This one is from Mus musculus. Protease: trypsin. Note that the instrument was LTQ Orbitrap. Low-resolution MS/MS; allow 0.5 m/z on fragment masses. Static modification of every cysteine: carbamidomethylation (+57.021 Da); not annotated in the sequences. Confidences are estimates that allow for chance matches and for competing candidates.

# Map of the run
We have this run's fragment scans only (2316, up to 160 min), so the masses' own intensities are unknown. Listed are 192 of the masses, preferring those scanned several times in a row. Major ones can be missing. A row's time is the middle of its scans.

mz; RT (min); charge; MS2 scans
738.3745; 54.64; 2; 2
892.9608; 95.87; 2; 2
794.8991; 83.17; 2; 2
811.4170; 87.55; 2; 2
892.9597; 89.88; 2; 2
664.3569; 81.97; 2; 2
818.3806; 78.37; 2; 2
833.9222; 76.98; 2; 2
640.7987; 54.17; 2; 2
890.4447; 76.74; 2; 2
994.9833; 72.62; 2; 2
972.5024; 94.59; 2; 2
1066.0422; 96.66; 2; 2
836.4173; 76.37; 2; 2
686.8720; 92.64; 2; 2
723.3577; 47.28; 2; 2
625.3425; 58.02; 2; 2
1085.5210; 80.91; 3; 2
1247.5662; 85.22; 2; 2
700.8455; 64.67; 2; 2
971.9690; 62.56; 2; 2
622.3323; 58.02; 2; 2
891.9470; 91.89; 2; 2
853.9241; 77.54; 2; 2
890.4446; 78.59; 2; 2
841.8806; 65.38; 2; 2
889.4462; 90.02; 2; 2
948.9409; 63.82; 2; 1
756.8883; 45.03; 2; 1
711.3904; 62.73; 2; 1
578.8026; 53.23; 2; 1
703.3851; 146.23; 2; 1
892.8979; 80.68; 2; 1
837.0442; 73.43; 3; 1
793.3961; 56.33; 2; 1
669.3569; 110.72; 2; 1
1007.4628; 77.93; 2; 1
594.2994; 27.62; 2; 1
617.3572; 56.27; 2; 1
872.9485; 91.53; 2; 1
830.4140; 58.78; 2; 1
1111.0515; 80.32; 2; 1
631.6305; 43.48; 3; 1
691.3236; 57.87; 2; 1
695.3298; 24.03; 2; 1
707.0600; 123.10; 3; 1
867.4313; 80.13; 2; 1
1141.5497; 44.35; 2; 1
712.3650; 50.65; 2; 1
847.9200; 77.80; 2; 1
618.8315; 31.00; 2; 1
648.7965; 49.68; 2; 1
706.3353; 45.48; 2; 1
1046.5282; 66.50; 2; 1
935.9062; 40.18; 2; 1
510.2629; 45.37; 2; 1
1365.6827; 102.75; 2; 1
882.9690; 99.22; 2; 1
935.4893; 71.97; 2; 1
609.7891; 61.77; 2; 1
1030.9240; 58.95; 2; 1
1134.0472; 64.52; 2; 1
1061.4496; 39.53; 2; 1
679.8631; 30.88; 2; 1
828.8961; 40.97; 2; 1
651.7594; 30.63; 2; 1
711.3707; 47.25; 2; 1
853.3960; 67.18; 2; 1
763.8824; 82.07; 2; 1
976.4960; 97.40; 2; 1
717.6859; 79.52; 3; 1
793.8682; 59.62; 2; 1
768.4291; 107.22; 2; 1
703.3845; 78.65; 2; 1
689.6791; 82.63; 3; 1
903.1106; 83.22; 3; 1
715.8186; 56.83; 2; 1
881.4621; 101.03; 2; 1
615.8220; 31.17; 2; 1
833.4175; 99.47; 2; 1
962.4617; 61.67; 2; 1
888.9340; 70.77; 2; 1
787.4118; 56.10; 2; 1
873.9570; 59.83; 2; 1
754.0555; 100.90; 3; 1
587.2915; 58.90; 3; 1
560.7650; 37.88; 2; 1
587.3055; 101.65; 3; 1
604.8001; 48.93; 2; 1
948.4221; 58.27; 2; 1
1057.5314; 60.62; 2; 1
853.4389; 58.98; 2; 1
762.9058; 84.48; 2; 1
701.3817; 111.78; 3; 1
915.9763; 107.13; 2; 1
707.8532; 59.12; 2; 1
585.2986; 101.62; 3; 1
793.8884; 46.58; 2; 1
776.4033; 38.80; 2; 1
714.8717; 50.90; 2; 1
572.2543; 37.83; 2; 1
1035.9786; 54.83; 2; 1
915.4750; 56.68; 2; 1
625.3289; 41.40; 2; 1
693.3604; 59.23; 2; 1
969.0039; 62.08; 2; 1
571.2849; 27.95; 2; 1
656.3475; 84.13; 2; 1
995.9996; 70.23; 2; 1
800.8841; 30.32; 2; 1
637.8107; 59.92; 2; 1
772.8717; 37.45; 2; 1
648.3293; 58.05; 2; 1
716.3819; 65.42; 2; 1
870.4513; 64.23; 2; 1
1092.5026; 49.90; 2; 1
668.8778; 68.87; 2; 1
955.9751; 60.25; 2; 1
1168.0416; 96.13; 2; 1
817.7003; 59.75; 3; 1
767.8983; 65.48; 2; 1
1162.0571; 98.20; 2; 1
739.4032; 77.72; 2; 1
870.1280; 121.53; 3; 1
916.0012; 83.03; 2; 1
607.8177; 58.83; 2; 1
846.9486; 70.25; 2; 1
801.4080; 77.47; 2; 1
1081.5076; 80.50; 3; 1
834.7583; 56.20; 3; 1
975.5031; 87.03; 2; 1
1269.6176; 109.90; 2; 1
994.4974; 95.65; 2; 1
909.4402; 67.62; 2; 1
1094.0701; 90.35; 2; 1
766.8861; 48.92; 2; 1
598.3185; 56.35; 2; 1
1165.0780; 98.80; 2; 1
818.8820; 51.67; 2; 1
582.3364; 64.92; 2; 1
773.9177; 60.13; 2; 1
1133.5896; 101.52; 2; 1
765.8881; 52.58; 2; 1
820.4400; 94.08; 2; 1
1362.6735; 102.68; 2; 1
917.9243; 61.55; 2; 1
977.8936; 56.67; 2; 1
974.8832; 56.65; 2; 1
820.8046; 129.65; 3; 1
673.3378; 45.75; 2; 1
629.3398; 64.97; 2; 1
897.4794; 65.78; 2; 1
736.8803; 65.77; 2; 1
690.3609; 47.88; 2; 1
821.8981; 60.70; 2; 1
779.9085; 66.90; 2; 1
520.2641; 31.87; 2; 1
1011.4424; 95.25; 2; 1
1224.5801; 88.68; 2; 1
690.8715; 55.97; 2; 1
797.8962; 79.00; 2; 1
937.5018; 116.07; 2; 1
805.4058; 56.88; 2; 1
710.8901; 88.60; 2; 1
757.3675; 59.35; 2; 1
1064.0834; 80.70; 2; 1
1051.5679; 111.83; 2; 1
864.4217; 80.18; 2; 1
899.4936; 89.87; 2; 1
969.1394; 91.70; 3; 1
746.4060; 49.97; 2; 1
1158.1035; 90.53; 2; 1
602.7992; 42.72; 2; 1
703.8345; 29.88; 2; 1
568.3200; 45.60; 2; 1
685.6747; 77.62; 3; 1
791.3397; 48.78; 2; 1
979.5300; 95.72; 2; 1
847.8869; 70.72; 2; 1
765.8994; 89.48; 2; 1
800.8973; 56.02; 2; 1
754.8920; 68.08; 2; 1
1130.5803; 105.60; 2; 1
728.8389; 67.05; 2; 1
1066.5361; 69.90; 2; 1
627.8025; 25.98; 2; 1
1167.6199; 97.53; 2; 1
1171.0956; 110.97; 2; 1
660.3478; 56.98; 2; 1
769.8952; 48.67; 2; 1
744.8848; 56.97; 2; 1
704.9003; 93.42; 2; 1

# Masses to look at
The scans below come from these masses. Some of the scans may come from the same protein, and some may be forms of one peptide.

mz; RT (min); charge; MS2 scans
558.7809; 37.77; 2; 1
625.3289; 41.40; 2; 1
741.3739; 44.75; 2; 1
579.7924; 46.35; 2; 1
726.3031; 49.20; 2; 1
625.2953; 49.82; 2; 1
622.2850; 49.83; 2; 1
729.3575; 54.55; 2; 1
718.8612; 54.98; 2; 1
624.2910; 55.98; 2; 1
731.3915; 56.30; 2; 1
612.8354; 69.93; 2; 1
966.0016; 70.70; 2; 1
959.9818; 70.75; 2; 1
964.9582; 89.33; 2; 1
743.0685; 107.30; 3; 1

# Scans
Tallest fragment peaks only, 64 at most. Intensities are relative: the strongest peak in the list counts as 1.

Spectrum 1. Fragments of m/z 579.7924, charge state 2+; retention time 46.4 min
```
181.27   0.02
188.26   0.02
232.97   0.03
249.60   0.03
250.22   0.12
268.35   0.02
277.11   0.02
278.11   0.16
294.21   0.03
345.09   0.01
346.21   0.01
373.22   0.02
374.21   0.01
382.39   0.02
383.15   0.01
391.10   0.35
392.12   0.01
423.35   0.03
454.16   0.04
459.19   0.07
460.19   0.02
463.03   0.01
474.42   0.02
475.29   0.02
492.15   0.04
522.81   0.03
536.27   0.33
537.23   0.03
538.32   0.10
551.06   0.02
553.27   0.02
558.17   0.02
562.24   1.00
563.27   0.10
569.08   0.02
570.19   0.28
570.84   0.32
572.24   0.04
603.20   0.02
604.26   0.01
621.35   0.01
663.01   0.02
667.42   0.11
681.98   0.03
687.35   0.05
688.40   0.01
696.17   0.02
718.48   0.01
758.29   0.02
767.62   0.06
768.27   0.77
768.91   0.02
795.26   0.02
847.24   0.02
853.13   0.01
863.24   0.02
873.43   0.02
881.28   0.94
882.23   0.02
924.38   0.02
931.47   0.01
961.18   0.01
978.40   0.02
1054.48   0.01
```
Top candidate: NYITEDELR(+6) (very strong)
From: Alpha-actinin-1 (Actn1, Q7TPR4)
Peak annotations: [(881.28, "y7"), (768.27, "y6"), (391.10, "b3"), (570.84, "parent-H2O++"), (278.11, "b2"), (250.22, "a2"), (667.42, "y5"), (538.32, "y4"), (492.15, "b4"), (294.21, "y2"), (522.81, "y8++"), (423.35, "y3"), (277.11, "y2-NH3"), (847.24, "b7-H2O"), (882.23, "y7 isotope"), (392.12, "b3 isotope")]

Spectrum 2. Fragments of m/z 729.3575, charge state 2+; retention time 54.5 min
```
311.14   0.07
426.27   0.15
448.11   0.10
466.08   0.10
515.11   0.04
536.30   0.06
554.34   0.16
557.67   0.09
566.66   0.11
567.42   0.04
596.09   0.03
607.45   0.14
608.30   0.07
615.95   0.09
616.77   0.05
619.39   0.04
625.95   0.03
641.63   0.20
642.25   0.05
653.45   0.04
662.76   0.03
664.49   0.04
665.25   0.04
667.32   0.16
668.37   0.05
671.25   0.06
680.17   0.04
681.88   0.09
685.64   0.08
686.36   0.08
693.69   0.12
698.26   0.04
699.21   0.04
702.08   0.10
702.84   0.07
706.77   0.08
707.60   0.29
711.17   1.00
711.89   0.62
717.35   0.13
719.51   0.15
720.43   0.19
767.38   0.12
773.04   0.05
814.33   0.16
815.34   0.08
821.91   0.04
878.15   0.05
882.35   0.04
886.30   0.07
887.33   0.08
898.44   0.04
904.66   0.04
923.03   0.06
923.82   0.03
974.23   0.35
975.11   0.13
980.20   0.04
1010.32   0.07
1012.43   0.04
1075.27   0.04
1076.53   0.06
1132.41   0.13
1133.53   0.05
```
Top candidate: EPVGTCFLQDGTK(+6) (very strong)
From: Integrin alpha-V (Itgav, P43406)
Peak annotations: [(974.23, "y8"), (720.43, "parent-H2O++"), (554.34, "y5"), (814.33, "y7"), (667.32, "y6"), (426.27, "y4"), (607.45, "y11-H2O++"), (975.11, "y8 isotope"), (1132.41, "y10"), (566.66, "y10++"), (466.08, "b5-H2O"), (815.34, "y7 isotope"), (886.30, "b8-H2O"), (311.14, "y3"), (536.30, "y5-H2O"), (1133.53, "y10 isotope"), (668.37, "y6 isotope")]

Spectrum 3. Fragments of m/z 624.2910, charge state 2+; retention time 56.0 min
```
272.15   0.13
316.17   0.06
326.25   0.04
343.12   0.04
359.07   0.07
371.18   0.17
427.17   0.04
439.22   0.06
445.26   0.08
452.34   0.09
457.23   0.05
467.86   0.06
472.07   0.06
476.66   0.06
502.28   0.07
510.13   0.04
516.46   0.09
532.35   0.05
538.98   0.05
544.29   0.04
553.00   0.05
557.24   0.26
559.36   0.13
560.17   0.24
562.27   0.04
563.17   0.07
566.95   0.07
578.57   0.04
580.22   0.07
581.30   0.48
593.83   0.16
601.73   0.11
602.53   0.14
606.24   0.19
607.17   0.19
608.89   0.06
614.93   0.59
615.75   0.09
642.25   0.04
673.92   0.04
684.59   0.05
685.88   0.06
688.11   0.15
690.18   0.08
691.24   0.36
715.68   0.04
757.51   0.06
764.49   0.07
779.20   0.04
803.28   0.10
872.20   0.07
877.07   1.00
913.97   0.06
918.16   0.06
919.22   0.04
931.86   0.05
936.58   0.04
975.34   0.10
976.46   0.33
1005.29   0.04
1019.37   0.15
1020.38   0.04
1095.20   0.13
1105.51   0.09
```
Top candidate: AAEVWMDEYK(+6) (very strong)
From: Polypeptide N-acetylgalactosaminyltransferase 2 (Galnt2, Q6PB93) (or a close relative)
Peak annotations: [(877.07, "y6"), (614.93, "parent-H2O++"), (691.24, "y5"), (976.46, "y7"), (557.24, "b5"), (560.17, "y4"), (371.18, "b4"), (688.11, "b6"), (1095.20, "b9"), (272.15, "b3"), (803.28, "b7"), (1105.51, "y8"), (445.26, "y3"), (316.17, "y2"), (439.22, "y6++"), (343.12, "a4"), (427.17, "y3-H2O")]

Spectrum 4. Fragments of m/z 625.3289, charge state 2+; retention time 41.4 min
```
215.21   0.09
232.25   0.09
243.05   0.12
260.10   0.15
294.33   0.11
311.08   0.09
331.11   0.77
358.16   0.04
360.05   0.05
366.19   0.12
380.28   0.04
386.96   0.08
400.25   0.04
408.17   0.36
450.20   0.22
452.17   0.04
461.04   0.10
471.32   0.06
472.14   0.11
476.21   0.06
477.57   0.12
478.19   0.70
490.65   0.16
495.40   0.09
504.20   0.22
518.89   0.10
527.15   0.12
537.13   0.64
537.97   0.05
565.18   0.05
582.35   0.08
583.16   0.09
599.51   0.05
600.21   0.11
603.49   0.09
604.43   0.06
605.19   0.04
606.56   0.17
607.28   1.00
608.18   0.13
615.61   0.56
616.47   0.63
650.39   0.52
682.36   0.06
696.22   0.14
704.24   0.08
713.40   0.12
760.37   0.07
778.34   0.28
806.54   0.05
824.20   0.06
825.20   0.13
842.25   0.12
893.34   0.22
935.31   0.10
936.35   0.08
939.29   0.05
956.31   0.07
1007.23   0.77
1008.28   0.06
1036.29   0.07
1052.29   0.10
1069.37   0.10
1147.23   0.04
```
Top candidate: LENDQIENLR(+6) (very strong)
From: Methionine--tRNA ligase, cytoplasmic (Mars1, Q68FL6)
Peak annotations: [(1007.23, "y8"), (537.13, "y4"), (616.47, "parent-H2O++"), (650.39, "y5"), (408.17, "y3"), (778.34, "y6"), (504.20, "y8++"), (893.34, "y7"), (696.22, "b6-NH3"), (825.20, "b7-NH3"), (243.05, "b2"), (842.25, "b7"), (600.21, "b5"), (472.14, "b4"), (1052.29, "b9-NH3"), (1069.37, "b9"), (583.16, "b5-NH3"), (956.31, "b8"), (760.37, "y6-H2O"), (824.20, "b7-H2O"), (1008.28, "y8 isotope"), (939.29, "b8-NH3"), (537.97, "y4 isotope")]

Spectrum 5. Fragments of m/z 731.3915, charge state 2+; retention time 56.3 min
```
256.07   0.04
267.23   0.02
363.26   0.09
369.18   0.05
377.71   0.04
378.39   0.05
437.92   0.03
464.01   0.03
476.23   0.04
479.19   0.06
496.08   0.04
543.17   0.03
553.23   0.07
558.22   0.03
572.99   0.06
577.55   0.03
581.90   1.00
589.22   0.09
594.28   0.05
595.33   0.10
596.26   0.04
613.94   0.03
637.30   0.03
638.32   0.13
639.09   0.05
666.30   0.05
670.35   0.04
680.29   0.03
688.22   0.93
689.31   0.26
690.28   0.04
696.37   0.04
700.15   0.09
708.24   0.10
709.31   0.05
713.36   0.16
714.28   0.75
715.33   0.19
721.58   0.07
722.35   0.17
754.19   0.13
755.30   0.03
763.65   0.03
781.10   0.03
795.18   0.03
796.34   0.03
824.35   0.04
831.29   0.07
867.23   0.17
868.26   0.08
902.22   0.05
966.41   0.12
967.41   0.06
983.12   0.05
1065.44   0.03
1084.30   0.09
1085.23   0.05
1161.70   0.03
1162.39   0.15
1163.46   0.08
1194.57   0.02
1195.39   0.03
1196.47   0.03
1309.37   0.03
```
Top candidate: ADIPVVICDTPQK(+6) (very strong)
From: Long-chain-fatty-acid--CoA ligase 5 (Acsl5, Q8JZR0)
Peak annotations: [(581.90, "y10++"), (722.35, "parent-H2O++"), (867.23, "y7"), (1162.39, "y10"), (638.32, "y11++"), (754.19, "y6"), (966.41, "y8"), (595.33, "b6"), (708.24, "b7"), (1084.30, "b10"), (967.41, "y8 isotope"), (479.19, "y4"), (594.28, "y5"), (1085.23, "b10 isotope"), (709.31, "b7 isotope"), (983.12, "b9"), (596.26, "b6 isotope"), (496.08, "b5"), (1309.37, "b12"), (680.29, "a7"), (755.30, "y6 isotope"), (1065.44, "y9")]

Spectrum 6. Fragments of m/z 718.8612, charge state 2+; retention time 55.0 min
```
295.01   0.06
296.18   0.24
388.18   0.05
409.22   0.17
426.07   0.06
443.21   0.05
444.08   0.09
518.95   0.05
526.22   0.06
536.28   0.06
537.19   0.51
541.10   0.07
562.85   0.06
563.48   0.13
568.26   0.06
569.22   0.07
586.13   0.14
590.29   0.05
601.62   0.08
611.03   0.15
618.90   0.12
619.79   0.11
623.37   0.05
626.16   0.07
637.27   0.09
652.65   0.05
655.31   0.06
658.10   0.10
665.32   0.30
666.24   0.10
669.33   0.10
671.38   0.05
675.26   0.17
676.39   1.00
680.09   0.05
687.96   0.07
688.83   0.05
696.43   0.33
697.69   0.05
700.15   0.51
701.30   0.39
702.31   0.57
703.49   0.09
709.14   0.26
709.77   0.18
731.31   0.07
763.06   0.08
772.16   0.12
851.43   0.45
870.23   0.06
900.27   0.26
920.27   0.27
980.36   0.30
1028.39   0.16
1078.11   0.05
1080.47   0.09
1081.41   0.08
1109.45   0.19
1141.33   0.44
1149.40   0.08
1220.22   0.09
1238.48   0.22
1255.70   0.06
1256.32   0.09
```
Top candidate: VVEEEWQQIDR(+6) (very strong)
From: Lamina-associated polypeptide 2, isoforms alpha/zeta (Tmpo, Q61033)
Peak annotations: [(537.19, "y4"), (851.43, "y6"), (1141.33, "b9"), (665.32, "y5"), (980.36, "y7"), (900.27, "b7"), (296.18, "y2"), (1238.48, "y9"), (1109.45, "y8"), (709.77, "parent-H2O++"), (409.22, "y3"), (1028.39, "b8"), (586.13, "b5"), (772.16, "b6"), (669.33, "y10++"), (666.24, "y5 isotope"), (1256.32, "b10"), (426.07, "y6++"), (568.26, "b5-H2O")]

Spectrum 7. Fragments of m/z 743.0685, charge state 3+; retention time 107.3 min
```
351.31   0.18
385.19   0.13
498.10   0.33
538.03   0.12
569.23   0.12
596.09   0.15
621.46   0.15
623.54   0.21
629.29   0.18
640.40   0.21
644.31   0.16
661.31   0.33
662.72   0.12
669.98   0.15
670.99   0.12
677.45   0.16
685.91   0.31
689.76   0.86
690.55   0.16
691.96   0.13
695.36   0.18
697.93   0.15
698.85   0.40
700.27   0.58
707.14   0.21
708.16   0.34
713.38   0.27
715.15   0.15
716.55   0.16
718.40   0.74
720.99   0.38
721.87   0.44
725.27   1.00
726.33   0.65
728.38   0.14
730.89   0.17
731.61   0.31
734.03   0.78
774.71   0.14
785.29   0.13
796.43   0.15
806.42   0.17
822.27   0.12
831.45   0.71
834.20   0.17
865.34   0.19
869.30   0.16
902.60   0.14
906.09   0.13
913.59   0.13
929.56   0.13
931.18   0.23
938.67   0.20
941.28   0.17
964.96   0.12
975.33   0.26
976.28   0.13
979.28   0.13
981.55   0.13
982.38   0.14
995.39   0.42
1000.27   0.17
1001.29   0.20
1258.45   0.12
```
Top candidate: LGDAVEQGVINNSVLGYFIGR(+6) (strong)
From: Glycine--tRNA ligase (Gars1, Q9CZD3)
Peak annotations: [(689.76, "b14-H2O++"), (718.40, "y6"), (831.45, "y7"), (700.27, "y6-H2O"), (995.39, "b19++"), (698.85, "b14++"), (661.31, "y5"), (498.10, "y4"), (713.38, "b7"), (640.40, "b13-H2O++"), (623.54, "y11++"), (865.34, "b17++"), (695.36, "b7-H2O"), (351.31, "y3"), (644.31, "y5-NH3"), (822.27, "y15++")]

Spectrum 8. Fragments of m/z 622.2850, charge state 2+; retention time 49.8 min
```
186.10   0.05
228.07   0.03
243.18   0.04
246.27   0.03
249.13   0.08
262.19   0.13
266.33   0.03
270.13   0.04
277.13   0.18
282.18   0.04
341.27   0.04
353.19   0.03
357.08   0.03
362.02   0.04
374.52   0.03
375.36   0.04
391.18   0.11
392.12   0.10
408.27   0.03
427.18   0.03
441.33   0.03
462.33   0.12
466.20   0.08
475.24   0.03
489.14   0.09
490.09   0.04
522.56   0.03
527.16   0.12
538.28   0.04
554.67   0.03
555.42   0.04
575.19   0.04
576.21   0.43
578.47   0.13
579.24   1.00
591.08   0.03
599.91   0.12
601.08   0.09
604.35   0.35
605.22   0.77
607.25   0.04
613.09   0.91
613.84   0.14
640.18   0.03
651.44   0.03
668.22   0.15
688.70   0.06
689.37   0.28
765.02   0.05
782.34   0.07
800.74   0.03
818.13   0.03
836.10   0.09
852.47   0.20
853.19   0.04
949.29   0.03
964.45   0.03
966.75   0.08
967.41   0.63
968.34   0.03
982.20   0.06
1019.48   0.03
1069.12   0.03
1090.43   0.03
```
Top candidate: FEDYLNAESR (very strong)
From: Septin-7 (Septin7, O55131)
Peak annotations: [(613.09, "parent-H2O++"), (967.41, "y8"), (576.21, "y5"), (689.37, "y6"), (852.47, "y7"), (277.13, "b2"), (668.22, "b5"), (262.19, "y2"), (462.33, "y4"), (527.16, "a4"), (391.18, "y3"), (392.12, "b3"), (249.13, "a2"), (782.34, "b6"), (964.45, "b8-H2O"), (968.34, "y8 isotope")]

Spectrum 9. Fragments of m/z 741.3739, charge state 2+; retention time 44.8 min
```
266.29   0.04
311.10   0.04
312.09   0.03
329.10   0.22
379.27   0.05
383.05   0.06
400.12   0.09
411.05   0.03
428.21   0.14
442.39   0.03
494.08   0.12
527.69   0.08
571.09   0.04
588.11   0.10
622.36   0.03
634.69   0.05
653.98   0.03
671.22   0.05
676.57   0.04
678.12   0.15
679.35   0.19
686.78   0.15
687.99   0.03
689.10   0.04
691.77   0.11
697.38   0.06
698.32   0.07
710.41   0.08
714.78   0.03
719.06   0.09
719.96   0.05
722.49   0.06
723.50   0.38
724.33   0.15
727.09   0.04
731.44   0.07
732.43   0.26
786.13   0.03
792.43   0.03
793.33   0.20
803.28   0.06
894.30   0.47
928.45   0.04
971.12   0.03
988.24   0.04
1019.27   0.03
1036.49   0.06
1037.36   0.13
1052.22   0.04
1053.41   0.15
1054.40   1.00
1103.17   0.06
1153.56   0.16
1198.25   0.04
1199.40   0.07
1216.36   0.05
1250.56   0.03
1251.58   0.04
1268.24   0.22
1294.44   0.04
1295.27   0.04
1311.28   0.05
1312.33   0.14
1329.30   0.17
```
Top candidate: VNDVCTNGQDLIK(+6) (very strong)
From: Spectrin alpha chain, non-erythrocytic 1 (Sptan1, P16546)
Peak annotations: [(1054.40, "y9"), (894.30, "y8"), (732.43, "parent-H2O++"), (329.10, "b3"), (1268.24, "y11"), (793.33, "y7"), (679.35, "y6"), (1329.30, "b12"), (1153.56, "y10"), (428.21, "b4"), (1312.33, "b12-NH3"), (1037.36, "y9-NH3"), (494.08, "y4"), (691.77, "y12++"), (588.11, "b5"), (400.12, "a4"), (527.69, "y9++"), (1199.40, "b11-NH3"), (1036.49, "y9-H2O"), (1103.17, "b10"), (803.28, "b7"), (634.69, "y11++"), (671.22, "b6-H2O"), (379.27, "y3"), (1216.36, "b11"), (988.24, "b9"), (571.09, "b5-NH3"), (1251.58, "y11-NH3"), (266.29, "y2"), (311.10, "b3-H2O"), (689.10, "b6"), (411.05, "b4-NH3"), (971.12, "b9-NH3"), (622.36, "y5"), (786.13, "b7-NH3"), (1250.56, "y11-H2O")]

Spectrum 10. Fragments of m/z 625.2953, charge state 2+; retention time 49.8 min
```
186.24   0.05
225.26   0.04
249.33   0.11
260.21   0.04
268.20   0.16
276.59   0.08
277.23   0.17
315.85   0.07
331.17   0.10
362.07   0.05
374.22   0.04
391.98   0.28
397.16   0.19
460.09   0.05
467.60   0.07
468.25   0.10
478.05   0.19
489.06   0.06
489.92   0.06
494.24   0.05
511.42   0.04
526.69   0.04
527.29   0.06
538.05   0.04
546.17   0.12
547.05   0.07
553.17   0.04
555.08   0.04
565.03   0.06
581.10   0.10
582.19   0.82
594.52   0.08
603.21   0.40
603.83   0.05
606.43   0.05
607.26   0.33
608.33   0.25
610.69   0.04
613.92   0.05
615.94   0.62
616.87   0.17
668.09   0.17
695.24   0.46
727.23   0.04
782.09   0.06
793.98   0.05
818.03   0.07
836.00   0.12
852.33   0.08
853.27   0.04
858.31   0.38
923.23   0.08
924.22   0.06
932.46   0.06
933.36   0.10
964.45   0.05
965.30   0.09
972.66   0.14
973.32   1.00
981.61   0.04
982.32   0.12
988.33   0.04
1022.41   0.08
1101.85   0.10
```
Against scan 8, the neutral mass is about 6.02 Da heavier. Shared peaks include that scan's b2, b3, b5 and b6. Moved by the same mass: that scan's y2 to 268.20, y3 to 397.16, y4 to 468.25, y5 to 582.19, y6 to 695.24.
Top candidate: FEDYLNAESR(+6) (very strong)
From: Septin-7 (Septin7, O55131)
Peak annotations: [(973.32, "y8"), (582.19, "y5"), (615.94, "parent-H2O++"), (695.24, "y6"), (858.31, "y7"), (391.98, "b3"), (397.16, "y3"), (277.23, "b2"), (668.09, "b5"), (268.20, "y2"), (982.32, "b8"), (468.25, "y4"), (965.30, "b8-NH3"), (782.09, "b6"), (964.45, "b8-H2O"), (555.08, "b4"), (374.22, "b3-H2O")]

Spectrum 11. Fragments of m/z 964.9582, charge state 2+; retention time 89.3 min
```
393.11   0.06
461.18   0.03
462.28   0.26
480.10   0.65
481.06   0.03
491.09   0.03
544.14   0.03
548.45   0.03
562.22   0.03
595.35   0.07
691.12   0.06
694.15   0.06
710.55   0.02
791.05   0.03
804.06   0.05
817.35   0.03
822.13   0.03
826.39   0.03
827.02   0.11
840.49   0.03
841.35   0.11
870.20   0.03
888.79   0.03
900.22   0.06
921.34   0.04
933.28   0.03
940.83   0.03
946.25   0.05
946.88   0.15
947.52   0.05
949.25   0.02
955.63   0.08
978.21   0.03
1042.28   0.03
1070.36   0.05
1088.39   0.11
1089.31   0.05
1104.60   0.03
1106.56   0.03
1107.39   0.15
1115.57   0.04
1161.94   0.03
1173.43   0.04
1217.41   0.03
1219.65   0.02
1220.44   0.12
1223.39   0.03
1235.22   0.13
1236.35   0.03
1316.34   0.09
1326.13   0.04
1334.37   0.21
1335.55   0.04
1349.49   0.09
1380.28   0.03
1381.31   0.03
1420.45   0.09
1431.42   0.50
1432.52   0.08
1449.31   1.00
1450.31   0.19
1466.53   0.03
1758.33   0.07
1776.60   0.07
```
Top candidate: EFTMAEIEHFVDPTEK(+6) (very strong)
From: Glycine--tRNA ligase (Gars1, Q9CZD3)
Peak annotations: [(1449.31, "b12"), (480.10, "y4"), (1431.42, "b12-H2O"), (462.28, "y4-H2O"), (1334.37, "b11"), (1450.31, "b12 isotope"), (1107.39, "y9"), (1235.22, "b10"), (1220.44, "y10"), (1088.39, "b9"), (841.35, "y7"), (827.02, "y14++"), (1420.45, "y12"), (1316.34, "b11-H2O"), (1349.49, "y11"), (1432.52, "b12-H2O isotope"), (1776.60, "b15"), (694.15, "y6"), (691.12, "b6-H2O"), (1070.36, "b9-H2O"), (804.06, "b7-H2O"), (1335.55, "b11 isotope"), (1217.41, "b10-H2O"), (1236.35, "b10 isotope"), (933.28, "b8-H2O"), (562.22, "b5-H2O"), (978.21, "y8"), (491.09, "b4-H2O"), (822.13, "b7")]

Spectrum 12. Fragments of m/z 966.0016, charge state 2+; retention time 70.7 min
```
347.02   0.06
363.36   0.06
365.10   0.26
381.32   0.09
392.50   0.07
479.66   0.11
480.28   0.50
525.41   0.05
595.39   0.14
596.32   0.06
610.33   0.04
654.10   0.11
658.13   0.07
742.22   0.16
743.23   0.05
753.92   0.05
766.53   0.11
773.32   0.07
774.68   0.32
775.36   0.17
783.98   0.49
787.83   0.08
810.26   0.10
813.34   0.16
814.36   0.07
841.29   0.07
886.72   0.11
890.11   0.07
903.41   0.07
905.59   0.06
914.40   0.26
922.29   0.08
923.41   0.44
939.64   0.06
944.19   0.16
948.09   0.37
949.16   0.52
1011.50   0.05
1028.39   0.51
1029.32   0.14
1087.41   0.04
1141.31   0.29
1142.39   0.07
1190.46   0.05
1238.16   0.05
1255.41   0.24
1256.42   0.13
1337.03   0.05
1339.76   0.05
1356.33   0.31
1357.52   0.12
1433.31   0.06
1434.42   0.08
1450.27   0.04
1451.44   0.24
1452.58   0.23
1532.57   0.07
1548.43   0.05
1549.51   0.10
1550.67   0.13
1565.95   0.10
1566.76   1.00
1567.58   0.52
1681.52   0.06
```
Top candidate: K(+6)DDPLTNLNTAFDVAER(+6) (very strong)
From: Alpha-actinin-1 (Actn1, Q7TPR4)
Peak annotations: [(1566.76, "y14"), (1567.58, "y14 isotope"), (1028.39, "y9"), (480.28, "y4"), (783.98, "y14++"), (1356.33, "y12"), (1141.31, "y10"), (365.10, "b3"), (914.40, "y8"), (1451.44, "b13"), (1255.41, "y11"), (1452.58, "b13 isotope"), (742.22, "y6"), (813.34, "y7"), (595.39, "y5 or b11++"), (1029.32, "y9 isotope"), (1256.42, "y11 isotope"), (1550.67, "b14"), (1357.52, "y12 isotope"), (381.32, "y3"), (1434.42, "b13-NH3"), (773.32, "b7-NH3"), (1142.39, "y10 isotope"), (903.41, "b8"), (658.13, "b6-H2O"), (841.29, "y15++"), (814.36, "y7 isotope"), (1532.57, "b14-H2O"), (347.02, "b3-H2O"), (743.23, "y6 isotope"), (1011.50, "y9-NH3")]

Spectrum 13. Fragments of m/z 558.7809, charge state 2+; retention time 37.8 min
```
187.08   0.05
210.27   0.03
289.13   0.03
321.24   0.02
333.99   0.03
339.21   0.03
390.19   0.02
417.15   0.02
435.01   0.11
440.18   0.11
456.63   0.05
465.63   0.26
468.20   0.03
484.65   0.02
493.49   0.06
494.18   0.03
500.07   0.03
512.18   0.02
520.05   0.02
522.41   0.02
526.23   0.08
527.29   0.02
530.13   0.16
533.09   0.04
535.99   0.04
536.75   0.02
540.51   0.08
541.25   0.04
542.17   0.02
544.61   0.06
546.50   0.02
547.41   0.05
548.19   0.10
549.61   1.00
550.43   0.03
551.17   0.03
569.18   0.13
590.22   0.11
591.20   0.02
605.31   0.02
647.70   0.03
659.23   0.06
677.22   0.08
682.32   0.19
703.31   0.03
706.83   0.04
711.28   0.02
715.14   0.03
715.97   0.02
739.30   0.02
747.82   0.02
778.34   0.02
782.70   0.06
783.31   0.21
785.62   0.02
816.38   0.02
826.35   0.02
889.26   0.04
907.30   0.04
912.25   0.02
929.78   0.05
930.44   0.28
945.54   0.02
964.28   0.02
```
Top candidate: GEFTIETEGK(+6) (very strong)
From: Glycine--tRNA ligase (Gars1, Q9CZD3)
Peak annotations: [(549.61, "parent-H2O++"), (930.44, "y8"), (465.63, "y8++"), (783.31, "y7"), (682.32, "y6"), (530.13, "b5-H2O or y9++"), (569.18, "y5"), (435.01, "b4"), (440.18, "y4"), (548.19, "b5"), (677.22, "b6"), (659.23, "b6-H2O"), (187.08, "b2"), (907.30, "b8"), (889.26, "b8-H2O"), (551.17, "y5-H2O"), (333.99, "b3"), (339.21, "y3"), (778.34, "b7"), (964.28, "b9"), (417.15, "b4-H2O")]

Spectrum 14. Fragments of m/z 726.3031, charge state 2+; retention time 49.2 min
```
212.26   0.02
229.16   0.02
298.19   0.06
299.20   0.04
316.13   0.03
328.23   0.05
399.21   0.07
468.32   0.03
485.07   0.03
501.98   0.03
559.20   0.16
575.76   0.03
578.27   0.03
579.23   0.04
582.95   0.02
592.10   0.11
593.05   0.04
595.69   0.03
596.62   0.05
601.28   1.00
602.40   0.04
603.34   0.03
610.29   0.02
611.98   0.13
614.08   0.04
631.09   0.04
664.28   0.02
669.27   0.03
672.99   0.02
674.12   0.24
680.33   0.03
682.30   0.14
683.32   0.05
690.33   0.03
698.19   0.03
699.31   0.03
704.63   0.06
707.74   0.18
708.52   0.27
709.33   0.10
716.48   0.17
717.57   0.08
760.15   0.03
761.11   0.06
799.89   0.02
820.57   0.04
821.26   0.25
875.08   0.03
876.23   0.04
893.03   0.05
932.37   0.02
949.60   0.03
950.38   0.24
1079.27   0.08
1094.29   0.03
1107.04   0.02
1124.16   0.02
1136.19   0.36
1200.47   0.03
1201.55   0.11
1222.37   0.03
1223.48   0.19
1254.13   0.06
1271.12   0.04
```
Top candidate: NNSGEEFDCAFR(+6) (very strong)
From: RNA cytosine C(5)-methyltransferase NSUN2 (Nsun2, Q1HFZ0)
Peak annotations: [(1136.19, "y9"), (821.26, "y6"), (950.38, "y7"), (674.12, "y5"), (1223.48, "y10"), (559.20, "y4"), (611.98, "y10++"), (1079.27, "y8"), (399.21, "y3"), (761.11, "b7-NH3"), (328.23, "y2"), (631.09, "b6"), (614.08, "b6-NH3"), (876.23, "b8-NH3"), (316.13, "b3"), (501.98, "b5"), (760.15, "b7-H2O"), (669.27, "y11++"), (485.07, "b5-NH3"), (875.08, "b8-H2O"), (229.16, "b2"), (932.37, "y7-H2O"), (1124.16, "b10")]

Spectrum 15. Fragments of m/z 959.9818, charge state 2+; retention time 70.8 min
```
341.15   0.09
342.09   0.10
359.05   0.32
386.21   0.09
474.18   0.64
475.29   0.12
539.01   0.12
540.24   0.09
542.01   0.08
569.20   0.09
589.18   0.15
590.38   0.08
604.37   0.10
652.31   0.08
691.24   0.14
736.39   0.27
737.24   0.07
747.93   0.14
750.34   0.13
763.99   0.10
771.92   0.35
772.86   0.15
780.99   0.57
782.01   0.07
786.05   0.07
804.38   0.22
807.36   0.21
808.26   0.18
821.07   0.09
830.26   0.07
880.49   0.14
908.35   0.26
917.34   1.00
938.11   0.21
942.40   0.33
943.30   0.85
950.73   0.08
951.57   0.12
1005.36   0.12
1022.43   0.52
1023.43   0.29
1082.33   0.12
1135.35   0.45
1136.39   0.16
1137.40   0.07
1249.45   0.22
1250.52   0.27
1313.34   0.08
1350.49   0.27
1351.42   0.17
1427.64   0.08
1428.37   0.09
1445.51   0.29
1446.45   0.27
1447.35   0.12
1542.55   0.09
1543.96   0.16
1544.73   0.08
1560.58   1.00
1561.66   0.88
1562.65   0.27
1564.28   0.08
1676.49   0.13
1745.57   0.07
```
Top candidate: KDDPLTNLNTAFDVAER (very strong)
From: Alpha-actinin-1 (Actn1, Q7TPR4)
Peak annotations: [(1560.58, "y14"), (1561.66, "y14 isotope"), (474.18, "y4"), (780.99, "y14++"), (1022.43, "y9"), (1135.35, "y10"), (771.92, "y14-H2O++"), (359.05, "b3"), (1023.43, "y9 isotope"), (1445.51, "b13"), (736.39, "y6"), (1350.49, "y12"), (1446.45, "b13 isotope"), (908.35, "y8"), (1249.45, "y11"), (807.36, "y7"), (1351.42, "y12 isotope"), (1136.39, "y10 isotope"), (589.18, "y5"), (880.49, "b8-NH3"), (1005.36, "y9-NH3"), (475.29, "y4 isotope"), (342.09, "b3-NH3"), (341.15, "b3-H2O"), (569.20, "b5"), (652.31, "b6-H2O"), (1427.64, "b13-H2O"), (1313.34, "b12-NH3"), (950.73, "parent-H2O++"), (737.24, "y6 isotope")]

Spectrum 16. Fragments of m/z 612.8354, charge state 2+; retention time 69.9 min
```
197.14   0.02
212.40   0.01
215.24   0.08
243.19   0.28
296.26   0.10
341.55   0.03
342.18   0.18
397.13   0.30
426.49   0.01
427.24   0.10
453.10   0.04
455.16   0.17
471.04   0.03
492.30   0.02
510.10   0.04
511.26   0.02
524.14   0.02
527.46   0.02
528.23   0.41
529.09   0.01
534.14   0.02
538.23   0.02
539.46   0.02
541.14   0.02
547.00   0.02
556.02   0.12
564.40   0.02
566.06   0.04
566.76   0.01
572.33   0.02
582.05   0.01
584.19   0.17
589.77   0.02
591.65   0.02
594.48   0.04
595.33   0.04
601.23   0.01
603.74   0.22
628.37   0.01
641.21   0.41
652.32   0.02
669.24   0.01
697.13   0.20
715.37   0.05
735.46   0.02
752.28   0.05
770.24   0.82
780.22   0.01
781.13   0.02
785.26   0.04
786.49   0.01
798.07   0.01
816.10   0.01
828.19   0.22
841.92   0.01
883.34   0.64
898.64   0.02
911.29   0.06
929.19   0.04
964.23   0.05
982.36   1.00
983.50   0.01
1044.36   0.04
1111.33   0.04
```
Top candidate: IEVIEIMTDR(+6) (very strong)
From: Heterogeneous nuclear ribonucleoprotein A1 (Hnrnpa1, P49312)
Peak annotations: [(982.36, "y8"), (770.24, "y6"), (883.34, "y7"), (528.23, "y4"), (641.21, "y5"), (397.13, "y3"), (243.19, "b2"), (828.19, "b7"), (603.74, "parent-H2O++"), (697.13, "b6"), (342.18, "b3"), (455.16, "b4"), (584.19, "b5"), (296.26, "y2"), (427.24, "a4"), (911.29, "b8-H2O"), (752.28, "y6-H2O"), (566.06, "b5-H2O"), (929.19, "b8"), (510.10, "y4-H2O"), (1111.33, "y9"), (1044.36, "b9"), (983.50, "y8 isotope"), (529.09, "y4 isotope")]

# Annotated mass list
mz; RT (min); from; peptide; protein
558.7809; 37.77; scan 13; GEFTIETEGK(+6); Gars1
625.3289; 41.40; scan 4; LENDQIENLR(+6); Mars1
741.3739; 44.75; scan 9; VNDVCTNGQDLIK(+6); Sptan1
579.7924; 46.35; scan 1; NYITEDELR(+6); Actn1
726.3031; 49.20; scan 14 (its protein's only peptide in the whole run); NNSGEEFDCAFR(+6); Nsun2 (rests on one peptide)
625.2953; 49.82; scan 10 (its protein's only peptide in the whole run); FEDYLNAESR(+6); Septin7 (rests on one peptide)
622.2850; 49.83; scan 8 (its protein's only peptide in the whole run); FEDYLNAESR; Septin7 (rests on one peptide)
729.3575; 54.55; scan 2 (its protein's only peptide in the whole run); EPVGTCFLQDGTK(+6); Itgav (rests on one peptide)
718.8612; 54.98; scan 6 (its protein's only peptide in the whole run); VVEEEWQQIDR(+6); Tmpo (rests on one peptide)
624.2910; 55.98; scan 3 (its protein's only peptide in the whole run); AAEVWMDEYK(+6); Galnt2 (or a close relative) (rests on one peptide)
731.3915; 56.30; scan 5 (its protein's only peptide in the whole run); ADIPVVICDTPQK(+6); Acsl5 (rests on one peptide)
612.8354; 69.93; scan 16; IEVIEIMTDR(+6); Hnrnpa1
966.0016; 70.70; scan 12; K(+6)DDPLTNLNTAFDVAER(+6); Actn1
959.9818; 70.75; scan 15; KDDPLTNLNTAFDVAER; Actn1
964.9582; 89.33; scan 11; EFTMAEIEHFVDPTEK(+6); Gars1
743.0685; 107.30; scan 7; LGDAVEQGVINNSVLGYFIGR(+6); Gars1

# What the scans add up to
- Scans 1, 12 and 15: 2 peptides of Alpha-actinin-1 (Actn1, Q7TPR4). These scans cover residues 198-214 and 841-849 of its 892 residues.
- Scans 7, 11 and 13: 3 peptides of Glycine--tRNA ligase (Gars1, Q9CZD3). These scans cover residues 335-350, 382-402 and 528-537 of its 729 residues.